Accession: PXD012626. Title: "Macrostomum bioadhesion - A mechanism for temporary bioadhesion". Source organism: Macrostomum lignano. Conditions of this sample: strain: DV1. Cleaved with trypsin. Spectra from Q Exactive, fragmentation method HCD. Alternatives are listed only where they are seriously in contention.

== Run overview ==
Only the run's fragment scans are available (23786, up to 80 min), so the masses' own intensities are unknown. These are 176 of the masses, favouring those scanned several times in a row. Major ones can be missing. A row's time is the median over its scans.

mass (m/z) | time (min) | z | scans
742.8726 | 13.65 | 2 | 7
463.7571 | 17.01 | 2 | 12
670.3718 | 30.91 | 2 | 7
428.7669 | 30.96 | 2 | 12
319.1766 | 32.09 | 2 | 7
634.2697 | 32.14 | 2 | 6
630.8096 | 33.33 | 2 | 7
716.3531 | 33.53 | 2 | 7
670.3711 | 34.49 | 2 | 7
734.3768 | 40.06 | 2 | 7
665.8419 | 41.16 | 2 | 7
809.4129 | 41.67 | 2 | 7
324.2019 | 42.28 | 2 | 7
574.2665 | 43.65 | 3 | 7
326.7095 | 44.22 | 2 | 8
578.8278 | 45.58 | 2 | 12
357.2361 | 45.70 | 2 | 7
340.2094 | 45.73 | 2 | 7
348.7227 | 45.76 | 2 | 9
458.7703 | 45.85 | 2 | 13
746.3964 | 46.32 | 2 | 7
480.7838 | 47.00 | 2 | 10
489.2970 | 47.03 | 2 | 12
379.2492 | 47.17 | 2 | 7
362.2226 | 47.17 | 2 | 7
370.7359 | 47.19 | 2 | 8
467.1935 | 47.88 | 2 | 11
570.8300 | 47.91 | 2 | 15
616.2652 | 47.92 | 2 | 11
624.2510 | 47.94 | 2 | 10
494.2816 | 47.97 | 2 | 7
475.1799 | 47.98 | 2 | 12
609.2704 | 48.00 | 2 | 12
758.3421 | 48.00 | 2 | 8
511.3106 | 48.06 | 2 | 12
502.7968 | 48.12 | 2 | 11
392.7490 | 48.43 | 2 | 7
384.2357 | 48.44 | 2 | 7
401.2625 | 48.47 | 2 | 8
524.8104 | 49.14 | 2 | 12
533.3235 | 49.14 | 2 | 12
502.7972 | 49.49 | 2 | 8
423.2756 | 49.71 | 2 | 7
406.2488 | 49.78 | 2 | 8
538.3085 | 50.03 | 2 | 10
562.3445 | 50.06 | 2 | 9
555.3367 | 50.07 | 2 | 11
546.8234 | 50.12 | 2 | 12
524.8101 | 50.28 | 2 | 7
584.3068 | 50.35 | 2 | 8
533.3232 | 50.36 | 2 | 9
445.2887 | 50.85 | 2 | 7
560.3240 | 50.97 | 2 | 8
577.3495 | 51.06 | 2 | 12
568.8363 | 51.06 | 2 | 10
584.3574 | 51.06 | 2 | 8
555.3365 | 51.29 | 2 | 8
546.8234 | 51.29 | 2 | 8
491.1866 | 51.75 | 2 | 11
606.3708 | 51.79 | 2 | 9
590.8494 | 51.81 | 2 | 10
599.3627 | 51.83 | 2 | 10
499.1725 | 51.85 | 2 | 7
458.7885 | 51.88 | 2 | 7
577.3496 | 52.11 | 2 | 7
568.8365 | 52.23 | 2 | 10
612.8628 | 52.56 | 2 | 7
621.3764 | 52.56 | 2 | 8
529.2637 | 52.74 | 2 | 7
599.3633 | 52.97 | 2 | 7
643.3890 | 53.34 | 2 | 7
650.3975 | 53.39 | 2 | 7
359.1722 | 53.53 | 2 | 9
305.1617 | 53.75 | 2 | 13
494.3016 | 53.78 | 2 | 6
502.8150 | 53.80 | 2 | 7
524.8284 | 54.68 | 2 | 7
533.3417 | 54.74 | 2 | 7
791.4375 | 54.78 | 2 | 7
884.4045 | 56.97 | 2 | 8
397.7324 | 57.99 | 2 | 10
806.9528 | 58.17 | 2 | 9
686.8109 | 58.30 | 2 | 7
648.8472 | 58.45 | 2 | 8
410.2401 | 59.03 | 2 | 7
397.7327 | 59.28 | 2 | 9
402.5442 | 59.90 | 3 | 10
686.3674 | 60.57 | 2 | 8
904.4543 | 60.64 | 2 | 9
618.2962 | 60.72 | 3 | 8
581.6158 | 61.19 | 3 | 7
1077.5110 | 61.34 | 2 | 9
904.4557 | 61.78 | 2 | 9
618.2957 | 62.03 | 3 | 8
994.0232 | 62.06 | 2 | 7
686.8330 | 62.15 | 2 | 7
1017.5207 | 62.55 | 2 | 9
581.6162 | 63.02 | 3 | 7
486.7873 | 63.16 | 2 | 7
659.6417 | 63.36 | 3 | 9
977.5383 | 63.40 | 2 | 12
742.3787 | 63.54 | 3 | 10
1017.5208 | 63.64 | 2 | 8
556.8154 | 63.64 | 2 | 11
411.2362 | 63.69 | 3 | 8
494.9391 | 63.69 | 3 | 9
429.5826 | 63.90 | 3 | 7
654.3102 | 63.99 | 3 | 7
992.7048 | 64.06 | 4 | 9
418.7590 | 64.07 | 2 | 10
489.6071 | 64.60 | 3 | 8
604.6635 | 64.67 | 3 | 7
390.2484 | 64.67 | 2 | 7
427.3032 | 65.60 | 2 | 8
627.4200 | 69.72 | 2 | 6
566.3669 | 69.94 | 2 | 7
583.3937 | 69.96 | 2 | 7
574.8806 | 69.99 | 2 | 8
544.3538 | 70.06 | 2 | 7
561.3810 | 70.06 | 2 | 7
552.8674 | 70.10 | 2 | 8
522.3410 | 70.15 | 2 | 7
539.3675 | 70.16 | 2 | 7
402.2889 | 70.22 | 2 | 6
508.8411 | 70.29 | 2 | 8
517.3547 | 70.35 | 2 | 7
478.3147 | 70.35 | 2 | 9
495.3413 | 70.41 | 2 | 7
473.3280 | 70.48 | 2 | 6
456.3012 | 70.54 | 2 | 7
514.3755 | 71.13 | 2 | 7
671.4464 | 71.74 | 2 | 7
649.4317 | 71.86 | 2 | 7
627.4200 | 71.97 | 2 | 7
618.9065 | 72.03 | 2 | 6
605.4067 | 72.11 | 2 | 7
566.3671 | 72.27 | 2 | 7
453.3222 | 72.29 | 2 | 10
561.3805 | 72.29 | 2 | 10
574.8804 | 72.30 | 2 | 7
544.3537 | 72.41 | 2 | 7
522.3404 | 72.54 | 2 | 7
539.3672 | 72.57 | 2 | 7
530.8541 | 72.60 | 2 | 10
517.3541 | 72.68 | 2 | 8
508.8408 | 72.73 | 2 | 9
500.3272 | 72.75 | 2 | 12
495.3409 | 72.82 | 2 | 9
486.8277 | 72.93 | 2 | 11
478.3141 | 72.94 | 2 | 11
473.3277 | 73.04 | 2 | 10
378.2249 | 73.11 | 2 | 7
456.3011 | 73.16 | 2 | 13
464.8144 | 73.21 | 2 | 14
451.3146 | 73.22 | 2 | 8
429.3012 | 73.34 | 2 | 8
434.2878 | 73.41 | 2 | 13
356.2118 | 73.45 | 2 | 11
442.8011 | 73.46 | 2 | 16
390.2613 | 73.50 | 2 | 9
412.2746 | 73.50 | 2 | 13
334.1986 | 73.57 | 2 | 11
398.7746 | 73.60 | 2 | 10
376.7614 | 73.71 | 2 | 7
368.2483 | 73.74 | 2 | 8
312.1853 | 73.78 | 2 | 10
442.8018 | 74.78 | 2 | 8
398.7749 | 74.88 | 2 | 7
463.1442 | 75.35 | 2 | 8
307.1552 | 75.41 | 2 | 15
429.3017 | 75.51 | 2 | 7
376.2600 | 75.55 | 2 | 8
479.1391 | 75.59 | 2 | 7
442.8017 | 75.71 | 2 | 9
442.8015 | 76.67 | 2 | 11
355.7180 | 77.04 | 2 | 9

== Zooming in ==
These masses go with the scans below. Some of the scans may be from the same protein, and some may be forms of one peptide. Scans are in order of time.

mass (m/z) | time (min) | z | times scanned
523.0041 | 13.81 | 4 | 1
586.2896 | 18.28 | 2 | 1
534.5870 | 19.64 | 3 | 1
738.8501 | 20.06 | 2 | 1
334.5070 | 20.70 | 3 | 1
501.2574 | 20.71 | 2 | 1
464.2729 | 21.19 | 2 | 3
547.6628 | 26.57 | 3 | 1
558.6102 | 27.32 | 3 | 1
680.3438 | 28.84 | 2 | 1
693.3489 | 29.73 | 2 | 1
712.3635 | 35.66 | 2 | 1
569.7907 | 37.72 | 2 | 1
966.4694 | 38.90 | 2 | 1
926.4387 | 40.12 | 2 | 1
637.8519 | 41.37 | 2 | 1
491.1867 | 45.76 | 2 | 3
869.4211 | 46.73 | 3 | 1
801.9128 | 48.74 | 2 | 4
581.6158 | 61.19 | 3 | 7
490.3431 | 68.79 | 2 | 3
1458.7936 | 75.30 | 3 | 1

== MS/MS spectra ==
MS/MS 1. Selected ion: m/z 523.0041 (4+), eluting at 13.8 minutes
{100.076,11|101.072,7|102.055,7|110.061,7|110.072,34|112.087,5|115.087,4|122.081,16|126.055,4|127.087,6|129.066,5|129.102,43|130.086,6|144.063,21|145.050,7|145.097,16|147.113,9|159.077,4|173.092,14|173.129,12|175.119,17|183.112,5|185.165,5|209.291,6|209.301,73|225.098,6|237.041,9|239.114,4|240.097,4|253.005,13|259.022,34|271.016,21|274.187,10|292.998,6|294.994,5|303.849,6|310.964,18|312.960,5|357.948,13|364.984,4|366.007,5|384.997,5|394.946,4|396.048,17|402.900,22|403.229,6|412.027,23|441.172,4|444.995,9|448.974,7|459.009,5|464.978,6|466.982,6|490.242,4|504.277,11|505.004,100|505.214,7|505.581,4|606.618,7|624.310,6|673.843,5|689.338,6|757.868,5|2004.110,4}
Leading candidate: ATVSSEHSQSTNNNKTEVR, probability 90%
From: SH3 domain-containing protein (BOX15_Mlig026899g2, A0A267E6C8)
Annotated peaks:
- imm(Q), 101.07
- imm(E), 102.06
- imm(H), 110.07
- imm(R-NH3), 112.09
- a2, 145.10
- b2, 173.09
- y1, 175.12
- y2, 274.19
- y3, 403.23
- y4, 504.28
- y13(3+), 505.58
- y16(3+), 606.62
- y12(2+), 689.34
- y13(2+), 757.87

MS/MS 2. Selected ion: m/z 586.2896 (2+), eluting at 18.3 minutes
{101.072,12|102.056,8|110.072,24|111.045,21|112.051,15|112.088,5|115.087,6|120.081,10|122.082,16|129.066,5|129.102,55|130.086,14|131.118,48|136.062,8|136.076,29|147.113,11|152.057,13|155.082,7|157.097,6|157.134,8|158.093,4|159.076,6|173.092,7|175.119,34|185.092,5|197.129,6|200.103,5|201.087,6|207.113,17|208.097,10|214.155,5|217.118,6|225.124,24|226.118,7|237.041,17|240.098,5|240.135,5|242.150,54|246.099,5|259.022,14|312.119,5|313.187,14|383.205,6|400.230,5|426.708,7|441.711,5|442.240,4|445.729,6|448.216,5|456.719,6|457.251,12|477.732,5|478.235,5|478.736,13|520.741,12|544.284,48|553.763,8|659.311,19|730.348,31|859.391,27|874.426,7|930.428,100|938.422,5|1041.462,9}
Leading candidate: LQAEADSGPQR, probability 99%
From: protein disulfide-isomerase (BOX15_Mlig002726g3, A0A267GV54)
Annotated peaks:
- imm(Q), 101.07
- imm(E), 102.06
- imm(R-NH3), 112.09
- GP internal, 155.08
- y1-NH3, 158.09
- AE-CO internal, 173.09
- y1, 175.12
- QA internal, 200.10
- AE internal, 201.09
- a2, 214.16
- b2-NH3, 225.12
- PQ internal, 226.12
- b2, 242.15
- b3, 313.19
- y3-NH3, 383.21
- y3, 400.23
- y4, 457.25
- y10-H2O(2+), 520.74
- y5, 544.28
- y6, 659.31
- y7, 730.35
- y8, 859.39
- y9, 930.43
- y10-NH3, 1041.46

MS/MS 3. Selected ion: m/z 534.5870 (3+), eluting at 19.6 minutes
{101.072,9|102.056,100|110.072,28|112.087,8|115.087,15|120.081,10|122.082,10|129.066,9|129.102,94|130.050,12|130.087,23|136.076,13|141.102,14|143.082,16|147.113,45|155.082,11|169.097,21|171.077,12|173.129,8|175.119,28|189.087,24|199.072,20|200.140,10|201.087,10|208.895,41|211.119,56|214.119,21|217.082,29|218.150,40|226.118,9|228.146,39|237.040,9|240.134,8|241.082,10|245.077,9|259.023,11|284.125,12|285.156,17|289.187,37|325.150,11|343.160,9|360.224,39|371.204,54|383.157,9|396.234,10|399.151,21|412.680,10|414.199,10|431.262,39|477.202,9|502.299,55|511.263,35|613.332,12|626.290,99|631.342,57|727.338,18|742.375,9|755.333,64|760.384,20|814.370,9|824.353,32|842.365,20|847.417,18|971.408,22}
Leading candidate: ARPADDESEEAAAAAK, probability 99%
From: Adenylate kinase (BOX15_Mlig029167g2, A0A267EG00)
Annotated peaks:
- imm(E), 102.06
- imm(R-NH3), 112.09
- AA-CO internal, 115.09
- y1-H2O, 129.10
- y1-NH3, 130.09
- PA-CO internal, 141.10
- AA internal, 143.08
- y1, 147.11
- PA internal, 169.10
- ES-CO internal, 189.09
- ES-H2O internal, 199.07
- y2-H2O, 200.14
- EA internal, 201.09
- b2-NH3, 211.12
- AAA internal, 214.12
- ES internal, 217.08
- y2, 218.15
- b2, 228.15
- DE internal, 245.08
- PAD internal, 284.13
- AAAA internal, 285.16
- y3, 289.19
- EAAA internal, 343.16
- y4, 360.22
- b4, 396.23
- PADD internal, 399.15
- b8-H2O(2+), 412.68
- y5, 431.26
- b9-H2O(2+), 477.20
- y6, 502.30
- b5, 511.26
- y7-H2O, 613.33
- b6, 626.29
- y7, 631.34
- a7, 727.34
- y8-H2O, 742.38
- b7, 755.33
- y8, 760.38
- a8, 814.37
- b8-H2O, 824.35
- b8, 842.37
- y9, 847.42
- b9, 971.41

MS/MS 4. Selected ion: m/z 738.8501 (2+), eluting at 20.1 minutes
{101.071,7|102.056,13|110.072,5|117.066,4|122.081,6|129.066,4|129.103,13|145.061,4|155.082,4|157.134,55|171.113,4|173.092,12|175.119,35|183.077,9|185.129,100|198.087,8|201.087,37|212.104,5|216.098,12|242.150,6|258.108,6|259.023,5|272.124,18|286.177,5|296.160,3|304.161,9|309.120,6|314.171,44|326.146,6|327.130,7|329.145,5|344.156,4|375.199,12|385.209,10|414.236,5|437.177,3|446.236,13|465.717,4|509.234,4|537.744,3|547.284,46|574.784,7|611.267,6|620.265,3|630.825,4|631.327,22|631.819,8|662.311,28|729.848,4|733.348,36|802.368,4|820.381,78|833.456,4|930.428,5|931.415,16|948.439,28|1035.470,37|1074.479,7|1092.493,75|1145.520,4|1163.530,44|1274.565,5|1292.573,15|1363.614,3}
Leading candidate: LAEAGSQSADTAAER, probability 99%
From: Adenylate kinase (BOX15_Mlig029167g2, A0A267EG00)
Annotated peaks:
- imm(Q), 101.07
- imm(E), 102.06
- GS-CO internal, 117.07
- AG internal, 129.07
- GS internal, 145.06
- TA-H2O internal, 155.08
- a2, 157.13
- TA internal, 173.09
- y1, 175.12
- AE-H2O internal, 183.08
- b2, 185.13
- SQ-H2O internal, 198.09
- AE internal, 201.09
- SQ internal, 216.10
- EAG internal, 258.11
- AEA internal, 272.12
- a3, 286.18
- b3-H2O, 296.16
- y2, 304.16
- b3, 314.17
- AEAG internal, 329.15
- AGSQ internal, 344.16
- y3, 375.20
- b4, 385.21
- y4, 446.24
- y9-H2O(2+), 465.72
- y10-H2O(2+), 509.23
- y11-H2O(2+), 537.74
- y5, 547.28
- y6, 662.31
- p-H2O(2+), 729.85
- y7, 733.35
- y8-H2O, 802.37
- y8, 820.38
- y9-NH3, 931.42
- y9, 948.44
- y10, 1035.47
- y11-H2O, 1074.48
- y11, 1092.49
- y12-H2O, 1145.52
- y12, 1163.53
- y13-H2O, 1274.57
- y13, 1292.57
- y14, 1363.61

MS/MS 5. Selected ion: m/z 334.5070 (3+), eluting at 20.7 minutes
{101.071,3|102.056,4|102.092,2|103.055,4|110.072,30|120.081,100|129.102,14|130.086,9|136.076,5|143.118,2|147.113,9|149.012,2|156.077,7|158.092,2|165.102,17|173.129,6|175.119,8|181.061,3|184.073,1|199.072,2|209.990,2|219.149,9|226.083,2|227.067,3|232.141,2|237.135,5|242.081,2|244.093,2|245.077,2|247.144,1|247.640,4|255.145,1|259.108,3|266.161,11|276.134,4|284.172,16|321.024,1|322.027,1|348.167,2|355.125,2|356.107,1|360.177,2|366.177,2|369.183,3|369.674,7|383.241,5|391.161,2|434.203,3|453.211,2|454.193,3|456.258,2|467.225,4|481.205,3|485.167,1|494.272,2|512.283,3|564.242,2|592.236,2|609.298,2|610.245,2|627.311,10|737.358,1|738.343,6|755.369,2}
Leading candidate: VFQDEVHK, probability 99%
From: Protein FAM136A (BOX15_Mlig022310g2, A0A267E3B8)
Annotated peaks:
- imm(Q), 101.07
- imm(E), 102.06
- imm(H), 110.07
- imm(F), 120.08
- y1-H2O, 129.10
- y1-NH3, 130.09
- y1, 147.11
- a2, 219.15
- DE-H2O internal, 227.07
- VH internal, 237.14
- QD internal, 244.09
- DE internal, 245.08
- b2, 247.14
- y4-H2O(2+), 247.64
- y2-H2O, 266.16
- FQ internal, 276.13
- y2, 284.17
- EVH-H2O internal, 348.17
- EVH internal, 366.18
- y6-H2O(2+), 369.18
- y6-NH3(2+), 369.67
- y3, 383.24
- FQD internal, 391.16
- DEVH internal, 481.21
- y4-H2O, 494.27
- y4, 512.28
- y5-H2O, 609.30
- y5, 627.31
- y6-H2O, 737.36
- y6-NH3, 738.34
- y6, 755.37

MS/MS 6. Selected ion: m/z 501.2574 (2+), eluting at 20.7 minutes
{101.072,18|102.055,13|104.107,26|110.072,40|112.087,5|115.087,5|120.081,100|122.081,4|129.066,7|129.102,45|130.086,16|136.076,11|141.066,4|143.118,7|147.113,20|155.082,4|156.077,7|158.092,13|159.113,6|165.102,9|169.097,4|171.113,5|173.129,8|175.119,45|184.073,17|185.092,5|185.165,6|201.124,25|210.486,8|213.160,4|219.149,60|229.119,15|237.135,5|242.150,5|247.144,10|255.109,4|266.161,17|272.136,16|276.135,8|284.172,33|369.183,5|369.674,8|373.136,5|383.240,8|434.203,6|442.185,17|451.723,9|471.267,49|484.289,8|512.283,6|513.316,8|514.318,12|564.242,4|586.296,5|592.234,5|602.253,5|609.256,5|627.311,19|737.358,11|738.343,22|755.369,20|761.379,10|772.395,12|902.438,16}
The same neutral mass as scan 5, at another charge and at about the same time. Recurring here: that scan's b2, y1, y2, y3, y4, y5 and y6.
Leading candidate: VFQDEVHK, probability 99%
From: Protein FAM136A (BOX15_Mlig022310g2, A0A267E3B8)
Annotated peaks:
- imm(Q), 101.07
- imm(E), 102.06
- imm(H), 110.07
- imm(F), 120.08
- y1-H2O, 129.10
- y1-NH3, 130.09
- y1, 147.11
- EV-CO internal, 201.12
- a2, 219.15
- EV internal, 229.12
- VH internal, 237.14
- b2, 247.14
- y2-H2O, 266.16
- FQ internal, 276.14
- y2, 284.17
- y6-H2O(2+), 369.18
- y6-NH3(2+), 369.67
- QDE internal, 373.14
- y3, 383.24
- y7(2+), 451.72
- y4, 512.28
- y5, 627.31
- y6-H2O, 737.36
- y6-NH3, 738.34
- y6, 755.37
- y7, 902.44

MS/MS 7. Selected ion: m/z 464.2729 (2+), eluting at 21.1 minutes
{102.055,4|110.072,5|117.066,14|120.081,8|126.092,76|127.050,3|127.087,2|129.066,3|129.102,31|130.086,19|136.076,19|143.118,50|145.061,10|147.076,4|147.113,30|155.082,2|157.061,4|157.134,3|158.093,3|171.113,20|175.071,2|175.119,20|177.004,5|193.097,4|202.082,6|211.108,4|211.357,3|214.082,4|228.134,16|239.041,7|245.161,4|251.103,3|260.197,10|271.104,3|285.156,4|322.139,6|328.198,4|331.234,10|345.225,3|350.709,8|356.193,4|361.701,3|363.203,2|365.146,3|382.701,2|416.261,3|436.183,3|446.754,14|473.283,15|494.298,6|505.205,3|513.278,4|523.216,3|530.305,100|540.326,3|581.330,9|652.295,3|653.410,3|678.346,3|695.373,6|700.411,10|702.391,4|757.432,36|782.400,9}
Leading candidate: VQLGGAINR, probability 90%
From: WSC domain-containing protein (A0A1I8JC28)
Annotated peaks:
- y1-NH3, 158.09
- y1, 175.12
- b2-NH3, 211.11
- b2, 228.13
- y7(2+), 350.71
- QLGG internal, 356.19
- y4, 473.28
- y5-NH3, 513.28
- y5, 530.31
- y7, 700.41

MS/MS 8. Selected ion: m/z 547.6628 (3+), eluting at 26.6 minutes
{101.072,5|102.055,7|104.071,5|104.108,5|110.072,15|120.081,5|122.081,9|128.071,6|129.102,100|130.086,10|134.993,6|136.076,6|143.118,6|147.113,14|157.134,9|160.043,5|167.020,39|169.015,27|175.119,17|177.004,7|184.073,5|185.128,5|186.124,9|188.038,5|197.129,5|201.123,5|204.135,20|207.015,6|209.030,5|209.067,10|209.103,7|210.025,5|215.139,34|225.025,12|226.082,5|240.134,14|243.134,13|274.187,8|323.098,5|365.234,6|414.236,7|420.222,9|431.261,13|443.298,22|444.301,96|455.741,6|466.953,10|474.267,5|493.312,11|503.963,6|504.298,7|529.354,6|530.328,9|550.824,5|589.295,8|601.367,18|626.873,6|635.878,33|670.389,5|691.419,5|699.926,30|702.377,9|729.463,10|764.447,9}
Leading candidate: unassigned

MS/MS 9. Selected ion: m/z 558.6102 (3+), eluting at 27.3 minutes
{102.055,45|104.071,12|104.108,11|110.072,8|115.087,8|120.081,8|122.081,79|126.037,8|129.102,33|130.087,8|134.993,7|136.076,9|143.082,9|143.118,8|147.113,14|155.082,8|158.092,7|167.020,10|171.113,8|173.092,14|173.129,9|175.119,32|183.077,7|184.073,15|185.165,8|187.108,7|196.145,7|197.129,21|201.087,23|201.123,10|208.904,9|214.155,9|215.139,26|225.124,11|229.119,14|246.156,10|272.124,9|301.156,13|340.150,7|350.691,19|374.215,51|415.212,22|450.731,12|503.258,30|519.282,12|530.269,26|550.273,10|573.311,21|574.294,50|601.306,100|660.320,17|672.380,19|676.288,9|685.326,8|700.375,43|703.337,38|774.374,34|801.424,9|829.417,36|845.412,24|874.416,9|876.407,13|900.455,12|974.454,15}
Leading candidate: unknown

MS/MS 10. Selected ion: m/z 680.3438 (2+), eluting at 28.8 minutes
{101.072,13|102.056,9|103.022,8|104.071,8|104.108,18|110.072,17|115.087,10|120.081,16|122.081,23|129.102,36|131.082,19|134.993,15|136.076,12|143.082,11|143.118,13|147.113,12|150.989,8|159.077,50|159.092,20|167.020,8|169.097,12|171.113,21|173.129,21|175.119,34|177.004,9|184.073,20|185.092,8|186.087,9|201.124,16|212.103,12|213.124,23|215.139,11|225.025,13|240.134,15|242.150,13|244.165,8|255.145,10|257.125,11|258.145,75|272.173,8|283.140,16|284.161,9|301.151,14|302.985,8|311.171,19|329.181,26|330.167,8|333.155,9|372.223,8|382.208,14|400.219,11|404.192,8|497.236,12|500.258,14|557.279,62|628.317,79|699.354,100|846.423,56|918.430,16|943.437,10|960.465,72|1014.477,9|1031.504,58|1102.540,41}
Leading candidate: SAVAANFAAGGGGGPR, probability 99%
From: Chromatin target of PRMT1 protein C-terminal domain-containing protein (BOX15_Mlig001541g1, A0A267FW34)
Annotated peaks:
- AA-CO internal, 115.09
- imm(F), 120.08
- a2, 131.08
- AA internal, 143.08
- AV-CO internal, 143.12
- b2, 159.08
- AV internal, 171.11
- y1, 175.12
- AN internal, 186.09
- GGP internal, 212.10
- b3-H2O, 240.13
- AVA internal, 242.15
- y2-NH3, 255.15
- AAN internal, 257.13
- b3, 258.15
- y2, 272.17
- b4-H2O, 311.17
- b4, 329.18
- ANF internal, 333.16
- a5, 372.22
- b5-H2O, 382.21
- b5, 400.22
- AANF internal, 404.19
- b6-NH3, 497.24
- y6, 500.26
- y7, 557.28
- y8, 628.32
- y9, 699.35
- y10, 846.42
- y11-NH3, 943.44
- y11, 960.47
- y13, 1102.54

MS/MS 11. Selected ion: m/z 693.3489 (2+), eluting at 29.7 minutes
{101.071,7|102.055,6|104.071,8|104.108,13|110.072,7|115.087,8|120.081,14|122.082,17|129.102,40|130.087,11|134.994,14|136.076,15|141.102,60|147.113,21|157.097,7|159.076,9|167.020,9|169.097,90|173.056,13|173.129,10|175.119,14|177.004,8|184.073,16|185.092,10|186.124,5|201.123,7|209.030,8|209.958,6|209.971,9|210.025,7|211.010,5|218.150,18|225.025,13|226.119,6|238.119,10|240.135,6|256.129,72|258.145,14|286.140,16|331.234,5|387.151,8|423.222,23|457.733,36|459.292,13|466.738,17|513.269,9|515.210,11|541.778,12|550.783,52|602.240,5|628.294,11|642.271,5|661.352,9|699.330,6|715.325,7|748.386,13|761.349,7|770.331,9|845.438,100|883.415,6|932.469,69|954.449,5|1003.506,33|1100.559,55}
Leading candidate: DGLPASPSSDQIAK, probability 99%
From: Protein FAM136A (BOX15_Mlig022310g2, A0A267E3B8)
Annotated peaks:
- imm(Q), 101.07
- y1-H2O, 129.10
- y1-NH3, 130.09
- PA-CO internal, 141.10
- y1, 147.11
- SP-CO internal, 157.10
- AS internal, 159.08
- PA internal, 169.10
- b2, 173.06
- SP internal, 185.09
- y2-NH3, 201.12
- y2, 218.15
- PAS-H2O internal, 238.12
- PAS internal, 256.13
- a3, 258.15
- b3, 286.14
- y3, 331.23
- PSSD internal, 387.15
- y8(2+), 423.22
- y9-H2O(2+), 457.73
- y4, 459.29
- y9(2+), 466.74
- PSSDQ internal, 515.21
- y11-H2O(2+), 541.78
- y11(2+), 550.78
- PSSDQI internal, 628.29
- y6, 661.35
- y7, 748.39
- y8, 845.44
- y9, 932.47
- y10, 1003.51
- y11, 1100.56

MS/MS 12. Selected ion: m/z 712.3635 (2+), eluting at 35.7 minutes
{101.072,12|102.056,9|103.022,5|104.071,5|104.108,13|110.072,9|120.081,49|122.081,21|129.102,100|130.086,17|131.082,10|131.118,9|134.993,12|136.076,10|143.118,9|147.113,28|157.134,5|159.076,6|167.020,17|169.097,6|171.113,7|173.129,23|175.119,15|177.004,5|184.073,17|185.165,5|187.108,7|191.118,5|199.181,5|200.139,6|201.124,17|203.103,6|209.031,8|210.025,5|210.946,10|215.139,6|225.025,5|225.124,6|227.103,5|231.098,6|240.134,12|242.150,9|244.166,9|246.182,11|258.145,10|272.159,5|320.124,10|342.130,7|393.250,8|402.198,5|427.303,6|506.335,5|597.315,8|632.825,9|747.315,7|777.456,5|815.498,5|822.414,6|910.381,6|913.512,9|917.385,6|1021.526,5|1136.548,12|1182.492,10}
Leading candidate: SAKDDEAAELFVK at M+1, probability 99%
From: TPR_REGION domain-containing protein (A0A1I8JL30)
Annotated peaks:
- imm(E), 102.06
- imm(F), 120.08
- y1-H2O, 129.10
- y1-NH3, 130.09
- a2, 131.08
- y1, 147.11
- b2, 159.08
- y2, 246.18
- y3, 393.25
- b4, 402.20
- y4, 506.34
- y11(2+), 632.83
- y7, 777.46
- b9, 917.39
- y9, 1021.53
- y10, 1136.55

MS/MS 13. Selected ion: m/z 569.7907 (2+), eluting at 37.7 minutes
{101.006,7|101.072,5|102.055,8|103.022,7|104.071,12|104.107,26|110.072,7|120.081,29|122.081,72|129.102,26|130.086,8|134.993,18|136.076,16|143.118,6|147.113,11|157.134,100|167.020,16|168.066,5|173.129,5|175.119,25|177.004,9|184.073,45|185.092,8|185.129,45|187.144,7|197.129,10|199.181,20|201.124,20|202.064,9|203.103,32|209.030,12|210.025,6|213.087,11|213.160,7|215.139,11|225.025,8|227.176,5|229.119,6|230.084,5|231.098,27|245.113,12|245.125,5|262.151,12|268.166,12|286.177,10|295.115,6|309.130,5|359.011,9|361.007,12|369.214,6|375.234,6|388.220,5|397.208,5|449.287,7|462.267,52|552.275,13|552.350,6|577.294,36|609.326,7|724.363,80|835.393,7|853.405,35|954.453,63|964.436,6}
Leading candidate: ALTEFDSISR, probability 99%
From: TPR_REGION domain-containing protein (A0A1I8JL30)
Annotated peaks:
- imm(E), 102.06
- imm(F), 120.08
- a2, 157.13
- SI-CO internal, 173.13
- y1, 175.12
- b2, 185.13
- LT-CO internal, 187.14
- LT-H2O internal, 197.13
- SI internal, 201.12
- TE-CO internal, 203.10
- TE-H2O internal, 213.09
- LT internal, 215.14
- TE internal, 231.10
- y2-NH3, 245.13
- y2, 262.15
- b3-H2O, 268.17
- b3, 286.18
- y3, 375.23
- b4-H2O, 397.21
- y4, 462.27
- y5, 577.29
- y6, 724.36
- y7-H2O, 835.39
- y7, 853.41
- y8, 954.45

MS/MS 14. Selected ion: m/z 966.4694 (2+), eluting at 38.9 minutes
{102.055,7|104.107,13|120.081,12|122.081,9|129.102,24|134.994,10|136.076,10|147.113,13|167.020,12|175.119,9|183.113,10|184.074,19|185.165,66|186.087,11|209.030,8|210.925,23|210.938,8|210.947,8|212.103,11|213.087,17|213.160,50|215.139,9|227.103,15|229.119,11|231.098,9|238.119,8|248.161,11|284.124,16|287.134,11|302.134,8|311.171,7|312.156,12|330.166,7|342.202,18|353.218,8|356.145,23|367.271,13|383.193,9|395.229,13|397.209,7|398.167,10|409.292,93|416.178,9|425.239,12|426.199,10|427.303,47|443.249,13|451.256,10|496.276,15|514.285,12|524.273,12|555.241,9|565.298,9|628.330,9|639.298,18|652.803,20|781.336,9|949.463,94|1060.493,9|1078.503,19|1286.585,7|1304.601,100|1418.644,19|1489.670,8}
Leading candidate: LVETANPEEPNVDEFTK, probability 99%
From: TPR_REGION domain-containing protein (A0A1I8JL30)
Annotated peaks:
- imm(E), 102.06
- imm(F), 120.08
- y1-H2O, 129.10
- y1, 147.11
- a2, 185.17
- AN internal, 186.09
- NP internal, 212.10
- ET-H2O internal, 213.09
- b2, 213.16
- PE internal, 227.10
- VE internal, 229.12
- ET internal, 231.10
- y2, 248.16
- ETA-H2O internal, 284.12
- TAN internal, 287.13
- ETA internal, 302.13
- PNV internal, 311.17
- VET-H2O internal, 312.16
- VET internal, 330.17
- b3, 342.20
- PEE internal, 356.15
- y3, 395.23
- ETAN internal, 416.18
- b4-H2O, 425.24
- PNVD internal, 426.20
- b4, 443.25
- b5-H2O, 496.28
- b5, 514.29
- y4, 524.27
- PNVDE internal, 555.24
- b6, 628.33
- y5, 639.30
- y11(2+), 652.80
- y8, 949.46
- y9-H2O, 1060.49
- y9, 1078.50
- y11-H2O, 1286.59
- y11, 1304.60
- y12, 1418.64
- y13, 1489.67

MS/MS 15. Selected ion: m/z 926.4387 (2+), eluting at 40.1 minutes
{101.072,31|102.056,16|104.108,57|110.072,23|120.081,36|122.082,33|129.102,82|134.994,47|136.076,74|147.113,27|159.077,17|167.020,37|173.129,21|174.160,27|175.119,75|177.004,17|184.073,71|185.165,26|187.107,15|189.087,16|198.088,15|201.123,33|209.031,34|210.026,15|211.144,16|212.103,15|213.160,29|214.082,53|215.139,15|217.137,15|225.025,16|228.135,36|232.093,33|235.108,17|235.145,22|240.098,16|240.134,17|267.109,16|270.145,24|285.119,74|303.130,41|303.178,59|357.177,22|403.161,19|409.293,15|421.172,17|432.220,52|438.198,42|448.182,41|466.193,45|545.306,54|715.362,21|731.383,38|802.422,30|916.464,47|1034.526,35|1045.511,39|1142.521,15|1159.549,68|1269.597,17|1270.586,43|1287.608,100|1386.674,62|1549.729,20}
Leading candidate: SGSAYVQNENAWLEQR, probability 99%
From: Glycoside hydrolase family 38 N-terminal domain-containing protein (BOX15_Mlig010566g1, A0A267E6B6)
Annotated peaks:
- imm(Q), 101.07
- imm(E), 102.06
- imm(Y), 136.08
- SA internal, 159.08
- y1, 175.12
- b3-H2O, 214.08
- VQ internal, 228.14
- b3, 232.09
- AY internal, 235.11
- b4-H2O, 285.12
- b4, 303.13
- y2, 303.18
- y3, 432.22
- a5, 438.20
- b5-H2O, 448.18
- b5, 466.19
- y4, 545.31
- y5, 731.38
- y6, 802.42
- y7, 916.46
- y8, 1045.51
- y9-NH3, 1142.52
- y9, 1159.55
- y10-H2O, 1269.60
- y10-NH3, 1270.59
- y10, 1287.61
- y11, 1386.67
- y12, 1549.73

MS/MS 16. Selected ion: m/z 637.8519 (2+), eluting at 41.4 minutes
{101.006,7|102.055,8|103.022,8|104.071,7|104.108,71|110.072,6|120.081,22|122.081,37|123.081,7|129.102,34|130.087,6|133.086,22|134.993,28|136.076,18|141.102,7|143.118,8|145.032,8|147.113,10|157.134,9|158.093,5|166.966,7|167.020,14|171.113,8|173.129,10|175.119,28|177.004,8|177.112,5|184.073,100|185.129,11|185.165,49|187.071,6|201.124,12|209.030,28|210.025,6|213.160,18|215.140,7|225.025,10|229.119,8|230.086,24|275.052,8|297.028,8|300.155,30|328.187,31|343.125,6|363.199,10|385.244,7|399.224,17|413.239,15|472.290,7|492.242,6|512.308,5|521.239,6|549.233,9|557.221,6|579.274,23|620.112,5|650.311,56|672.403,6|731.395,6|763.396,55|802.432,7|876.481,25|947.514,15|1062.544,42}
Leading candidate: VLDALLASESTR, probability 99%
From: Adenylate kinase (BOX15_Mlig029167g2, A0A267EG00)
Annotated peaks:
- imm(E), 102.06
- y1-NH3, 158.09
- y1, 175.12
- a2, 185.17
- b2, 213.16
- LDA internal, 300.16
- b3, 328.19
- y3, 363.20
- LLAS internal, 385.24
- b4, 399.22
- LDAL internal, 413.24
- y4, 492.24
- b5, 512.31
- y5, 579.27
- y6, 650.31
- y7, 763.40
- y8, 876.48
- y9, 947.51
- y10, 1062.54

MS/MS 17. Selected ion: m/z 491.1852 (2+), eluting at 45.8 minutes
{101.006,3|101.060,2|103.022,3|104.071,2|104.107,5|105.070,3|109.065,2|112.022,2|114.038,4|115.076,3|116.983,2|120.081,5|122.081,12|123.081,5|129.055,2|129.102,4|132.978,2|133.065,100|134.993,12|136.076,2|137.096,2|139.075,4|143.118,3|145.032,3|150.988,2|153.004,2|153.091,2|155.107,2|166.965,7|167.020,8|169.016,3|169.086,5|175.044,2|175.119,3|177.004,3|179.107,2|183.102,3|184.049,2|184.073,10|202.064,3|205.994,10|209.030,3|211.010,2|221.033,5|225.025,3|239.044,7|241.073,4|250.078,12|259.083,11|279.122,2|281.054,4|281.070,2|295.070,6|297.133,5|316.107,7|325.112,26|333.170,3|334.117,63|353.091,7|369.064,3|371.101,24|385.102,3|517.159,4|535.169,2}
Leading candidate: unassigned

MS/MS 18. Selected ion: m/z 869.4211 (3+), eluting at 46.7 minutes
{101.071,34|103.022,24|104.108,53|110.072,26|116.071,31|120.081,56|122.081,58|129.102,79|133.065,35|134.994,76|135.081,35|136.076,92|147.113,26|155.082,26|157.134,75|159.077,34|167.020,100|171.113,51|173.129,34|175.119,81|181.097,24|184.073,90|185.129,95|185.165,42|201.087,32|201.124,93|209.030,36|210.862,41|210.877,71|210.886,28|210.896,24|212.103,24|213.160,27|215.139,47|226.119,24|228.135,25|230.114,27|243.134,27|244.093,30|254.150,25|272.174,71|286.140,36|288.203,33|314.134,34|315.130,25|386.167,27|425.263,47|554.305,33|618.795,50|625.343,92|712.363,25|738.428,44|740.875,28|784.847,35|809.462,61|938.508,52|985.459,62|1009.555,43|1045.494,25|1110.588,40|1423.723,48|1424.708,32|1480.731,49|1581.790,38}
Leading candidate: LASSSAAASDYTGPTDTAEAIAEHIR at M+1, probability 99%
From: protein disulfide-isomerase (BOX15_Mlig002726g3, A0A267GV54)
Annotated peaks:
- imm(H), 110.07
- imm(Y), 136.08
- a2, 157.13
- y1, 175.12
- b2, 185.13
- SAA-H2O internal, 212.10
- SAA internal, 230.11
- b3-H2O, 254.15
- y2, 288.20
- PTD internal, 314.13
- y3, 425.26
- y4, 554.31
- y5, 625.34
- y13(2+), 712.36
- y6, 738.43
- y14(2+), 740.88
- y7, 809.46
- y8, 938.51
- y10, 1110.59
- y13, 1423.72
- y14, 1480.73
- y15, 1581.79

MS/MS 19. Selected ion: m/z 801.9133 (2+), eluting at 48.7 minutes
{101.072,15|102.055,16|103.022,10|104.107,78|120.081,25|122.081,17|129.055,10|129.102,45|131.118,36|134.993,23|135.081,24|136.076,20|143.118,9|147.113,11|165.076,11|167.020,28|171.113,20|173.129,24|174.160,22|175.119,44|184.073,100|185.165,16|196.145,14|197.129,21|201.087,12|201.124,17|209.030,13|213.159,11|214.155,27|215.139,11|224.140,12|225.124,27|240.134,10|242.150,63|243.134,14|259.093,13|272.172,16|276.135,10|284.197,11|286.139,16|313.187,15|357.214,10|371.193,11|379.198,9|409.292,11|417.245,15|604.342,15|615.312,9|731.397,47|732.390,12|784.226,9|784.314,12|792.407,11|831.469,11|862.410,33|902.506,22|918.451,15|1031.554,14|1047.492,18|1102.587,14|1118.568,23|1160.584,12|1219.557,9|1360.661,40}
Leading candidate: not identified

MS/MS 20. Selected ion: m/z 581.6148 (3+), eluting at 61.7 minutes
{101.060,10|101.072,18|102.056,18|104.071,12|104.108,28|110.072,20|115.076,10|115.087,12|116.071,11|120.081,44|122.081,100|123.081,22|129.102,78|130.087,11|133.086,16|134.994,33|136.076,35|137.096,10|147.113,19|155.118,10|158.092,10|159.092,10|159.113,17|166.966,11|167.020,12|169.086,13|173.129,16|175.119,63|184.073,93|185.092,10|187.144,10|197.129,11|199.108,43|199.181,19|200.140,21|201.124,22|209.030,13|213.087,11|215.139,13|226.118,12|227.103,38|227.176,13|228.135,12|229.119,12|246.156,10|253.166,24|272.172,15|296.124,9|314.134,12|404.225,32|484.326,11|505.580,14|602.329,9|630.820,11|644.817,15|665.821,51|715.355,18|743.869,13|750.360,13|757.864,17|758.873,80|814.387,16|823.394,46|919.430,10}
Leading candidate: unassigned

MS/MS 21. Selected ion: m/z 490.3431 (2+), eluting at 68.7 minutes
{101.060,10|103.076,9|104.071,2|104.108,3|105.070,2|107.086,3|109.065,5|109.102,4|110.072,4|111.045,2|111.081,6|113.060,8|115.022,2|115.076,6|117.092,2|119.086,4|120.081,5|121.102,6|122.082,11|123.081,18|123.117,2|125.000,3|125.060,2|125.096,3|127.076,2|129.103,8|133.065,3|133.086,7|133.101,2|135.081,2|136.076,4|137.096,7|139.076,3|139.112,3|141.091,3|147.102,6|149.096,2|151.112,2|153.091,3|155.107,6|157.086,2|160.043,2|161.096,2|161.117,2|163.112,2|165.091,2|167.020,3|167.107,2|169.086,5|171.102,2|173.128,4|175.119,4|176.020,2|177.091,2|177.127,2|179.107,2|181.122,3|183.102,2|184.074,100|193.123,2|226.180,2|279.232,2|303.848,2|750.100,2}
Leading candidate: unassigned

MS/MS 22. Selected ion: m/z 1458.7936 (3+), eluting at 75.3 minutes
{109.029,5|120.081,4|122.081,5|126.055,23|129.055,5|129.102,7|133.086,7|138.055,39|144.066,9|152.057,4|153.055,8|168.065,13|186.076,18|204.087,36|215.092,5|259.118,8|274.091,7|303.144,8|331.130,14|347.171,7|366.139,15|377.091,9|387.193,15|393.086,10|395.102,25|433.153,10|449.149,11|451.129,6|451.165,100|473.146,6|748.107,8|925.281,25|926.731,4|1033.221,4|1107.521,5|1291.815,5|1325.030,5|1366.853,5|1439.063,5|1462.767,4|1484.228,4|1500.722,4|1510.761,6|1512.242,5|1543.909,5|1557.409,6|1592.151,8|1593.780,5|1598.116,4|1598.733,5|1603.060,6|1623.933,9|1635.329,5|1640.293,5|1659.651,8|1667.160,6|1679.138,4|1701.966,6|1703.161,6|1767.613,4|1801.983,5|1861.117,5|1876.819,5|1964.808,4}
Leading candidate: unidentified

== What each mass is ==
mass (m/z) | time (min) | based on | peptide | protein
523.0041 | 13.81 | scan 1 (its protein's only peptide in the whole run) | ATVSSEHSQSTNNNKTEVR | SH3 domain-containing protein (A0A267E6C8) (rests on one peptide)
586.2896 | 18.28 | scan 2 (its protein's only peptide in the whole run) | LQAEADSGPQR | protein disulfide-isomerase (A0A267GV54) (rests on one peptide)
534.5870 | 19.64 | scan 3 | ARPADDESEEAAAAAK | Adenylate kinase (A0A267EG00)
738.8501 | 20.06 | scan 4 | LAEAGSQSADTAAER | Adenylate kinase (A0A267EG00)
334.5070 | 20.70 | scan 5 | VFQDEVHK | Protein FAM136A (A0A267E3B8)
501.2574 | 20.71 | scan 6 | VFQDEVHK | Protein FAM136A (A0A267E3B8)
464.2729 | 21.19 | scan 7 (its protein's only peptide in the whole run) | VQLGGAINR | WSC domain-containing protein (A0A1I8JC28) (rests on one peptide)
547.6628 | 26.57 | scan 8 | unknown | -
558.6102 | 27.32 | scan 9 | unknown | -
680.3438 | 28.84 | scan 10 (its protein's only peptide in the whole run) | SAVAANFAAGGGGGPR | Chromatin target of PRMT1 protein C-terminal domain-containing protein (A0A267FW34) (rests on one peptide)
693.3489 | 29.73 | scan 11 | DGLPASPSSDQIAK | Protein FAM136A (A0A267E3B8)
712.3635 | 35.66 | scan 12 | SAKDDEAAELFVK at M+1 | TPR_REGION domain-containing protein (A0A1I8JL30)
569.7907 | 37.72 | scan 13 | ALTEFDSISR | TPR_REGION domain-containing protein (A0A1I8JL30)
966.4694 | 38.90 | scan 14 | LVETANPEEPNVDEFTK | TPR_REGION domain-containing protein (A0A1I8JL30)
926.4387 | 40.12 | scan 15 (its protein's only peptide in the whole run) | SGSAYVQNENAWLEQR | Glycoside hydrolase family 38 N-terminal domain-containing protein (A0A267E6B6) (rests on one peptide)
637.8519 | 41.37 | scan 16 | VLDALLASESTR | Adenylate kinase (A0A267EG00)
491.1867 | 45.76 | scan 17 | unknown | -
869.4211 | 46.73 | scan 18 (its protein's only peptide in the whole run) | LASSSAAASDYTGPTDTAEAIAEHIR at M+1 | protein disulfide-isomerase (A0A267GV54) (rests on one peptide)
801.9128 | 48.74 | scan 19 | unknown | -
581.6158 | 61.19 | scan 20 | unknown | -
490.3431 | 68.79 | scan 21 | unknown | -
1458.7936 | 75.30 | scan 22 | unknown | -

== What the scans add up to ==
- Scans 2 and 18: 2 peptides of protein disulfide-isomerase (BOX15_Mlig002726g3, A0A267GV54). These scans cover residues 118-154 of its 658 residues.
- Scans 3, 4 and 16: 3 peptides of Adenylate kinase (BOX15_Mlig029167g2, A0A267EG00). These scans cover residues 287-298, 439-453 and 523-538 of its 561 residues.
- Scans 5, 6 and 11: 2 peptides of Protein FAM136A (BOX15_Mlig022310g2, A0A267E3B8). These scans cover residues 14-21 and 100-113 of its 152 residues.
- Scans 12, 13 and 14: 3 peptides of TPR_REGION domain-containing protein (A0A1I8JL30). These scans cover residues 35-47 and 247-273 of its 297 residues.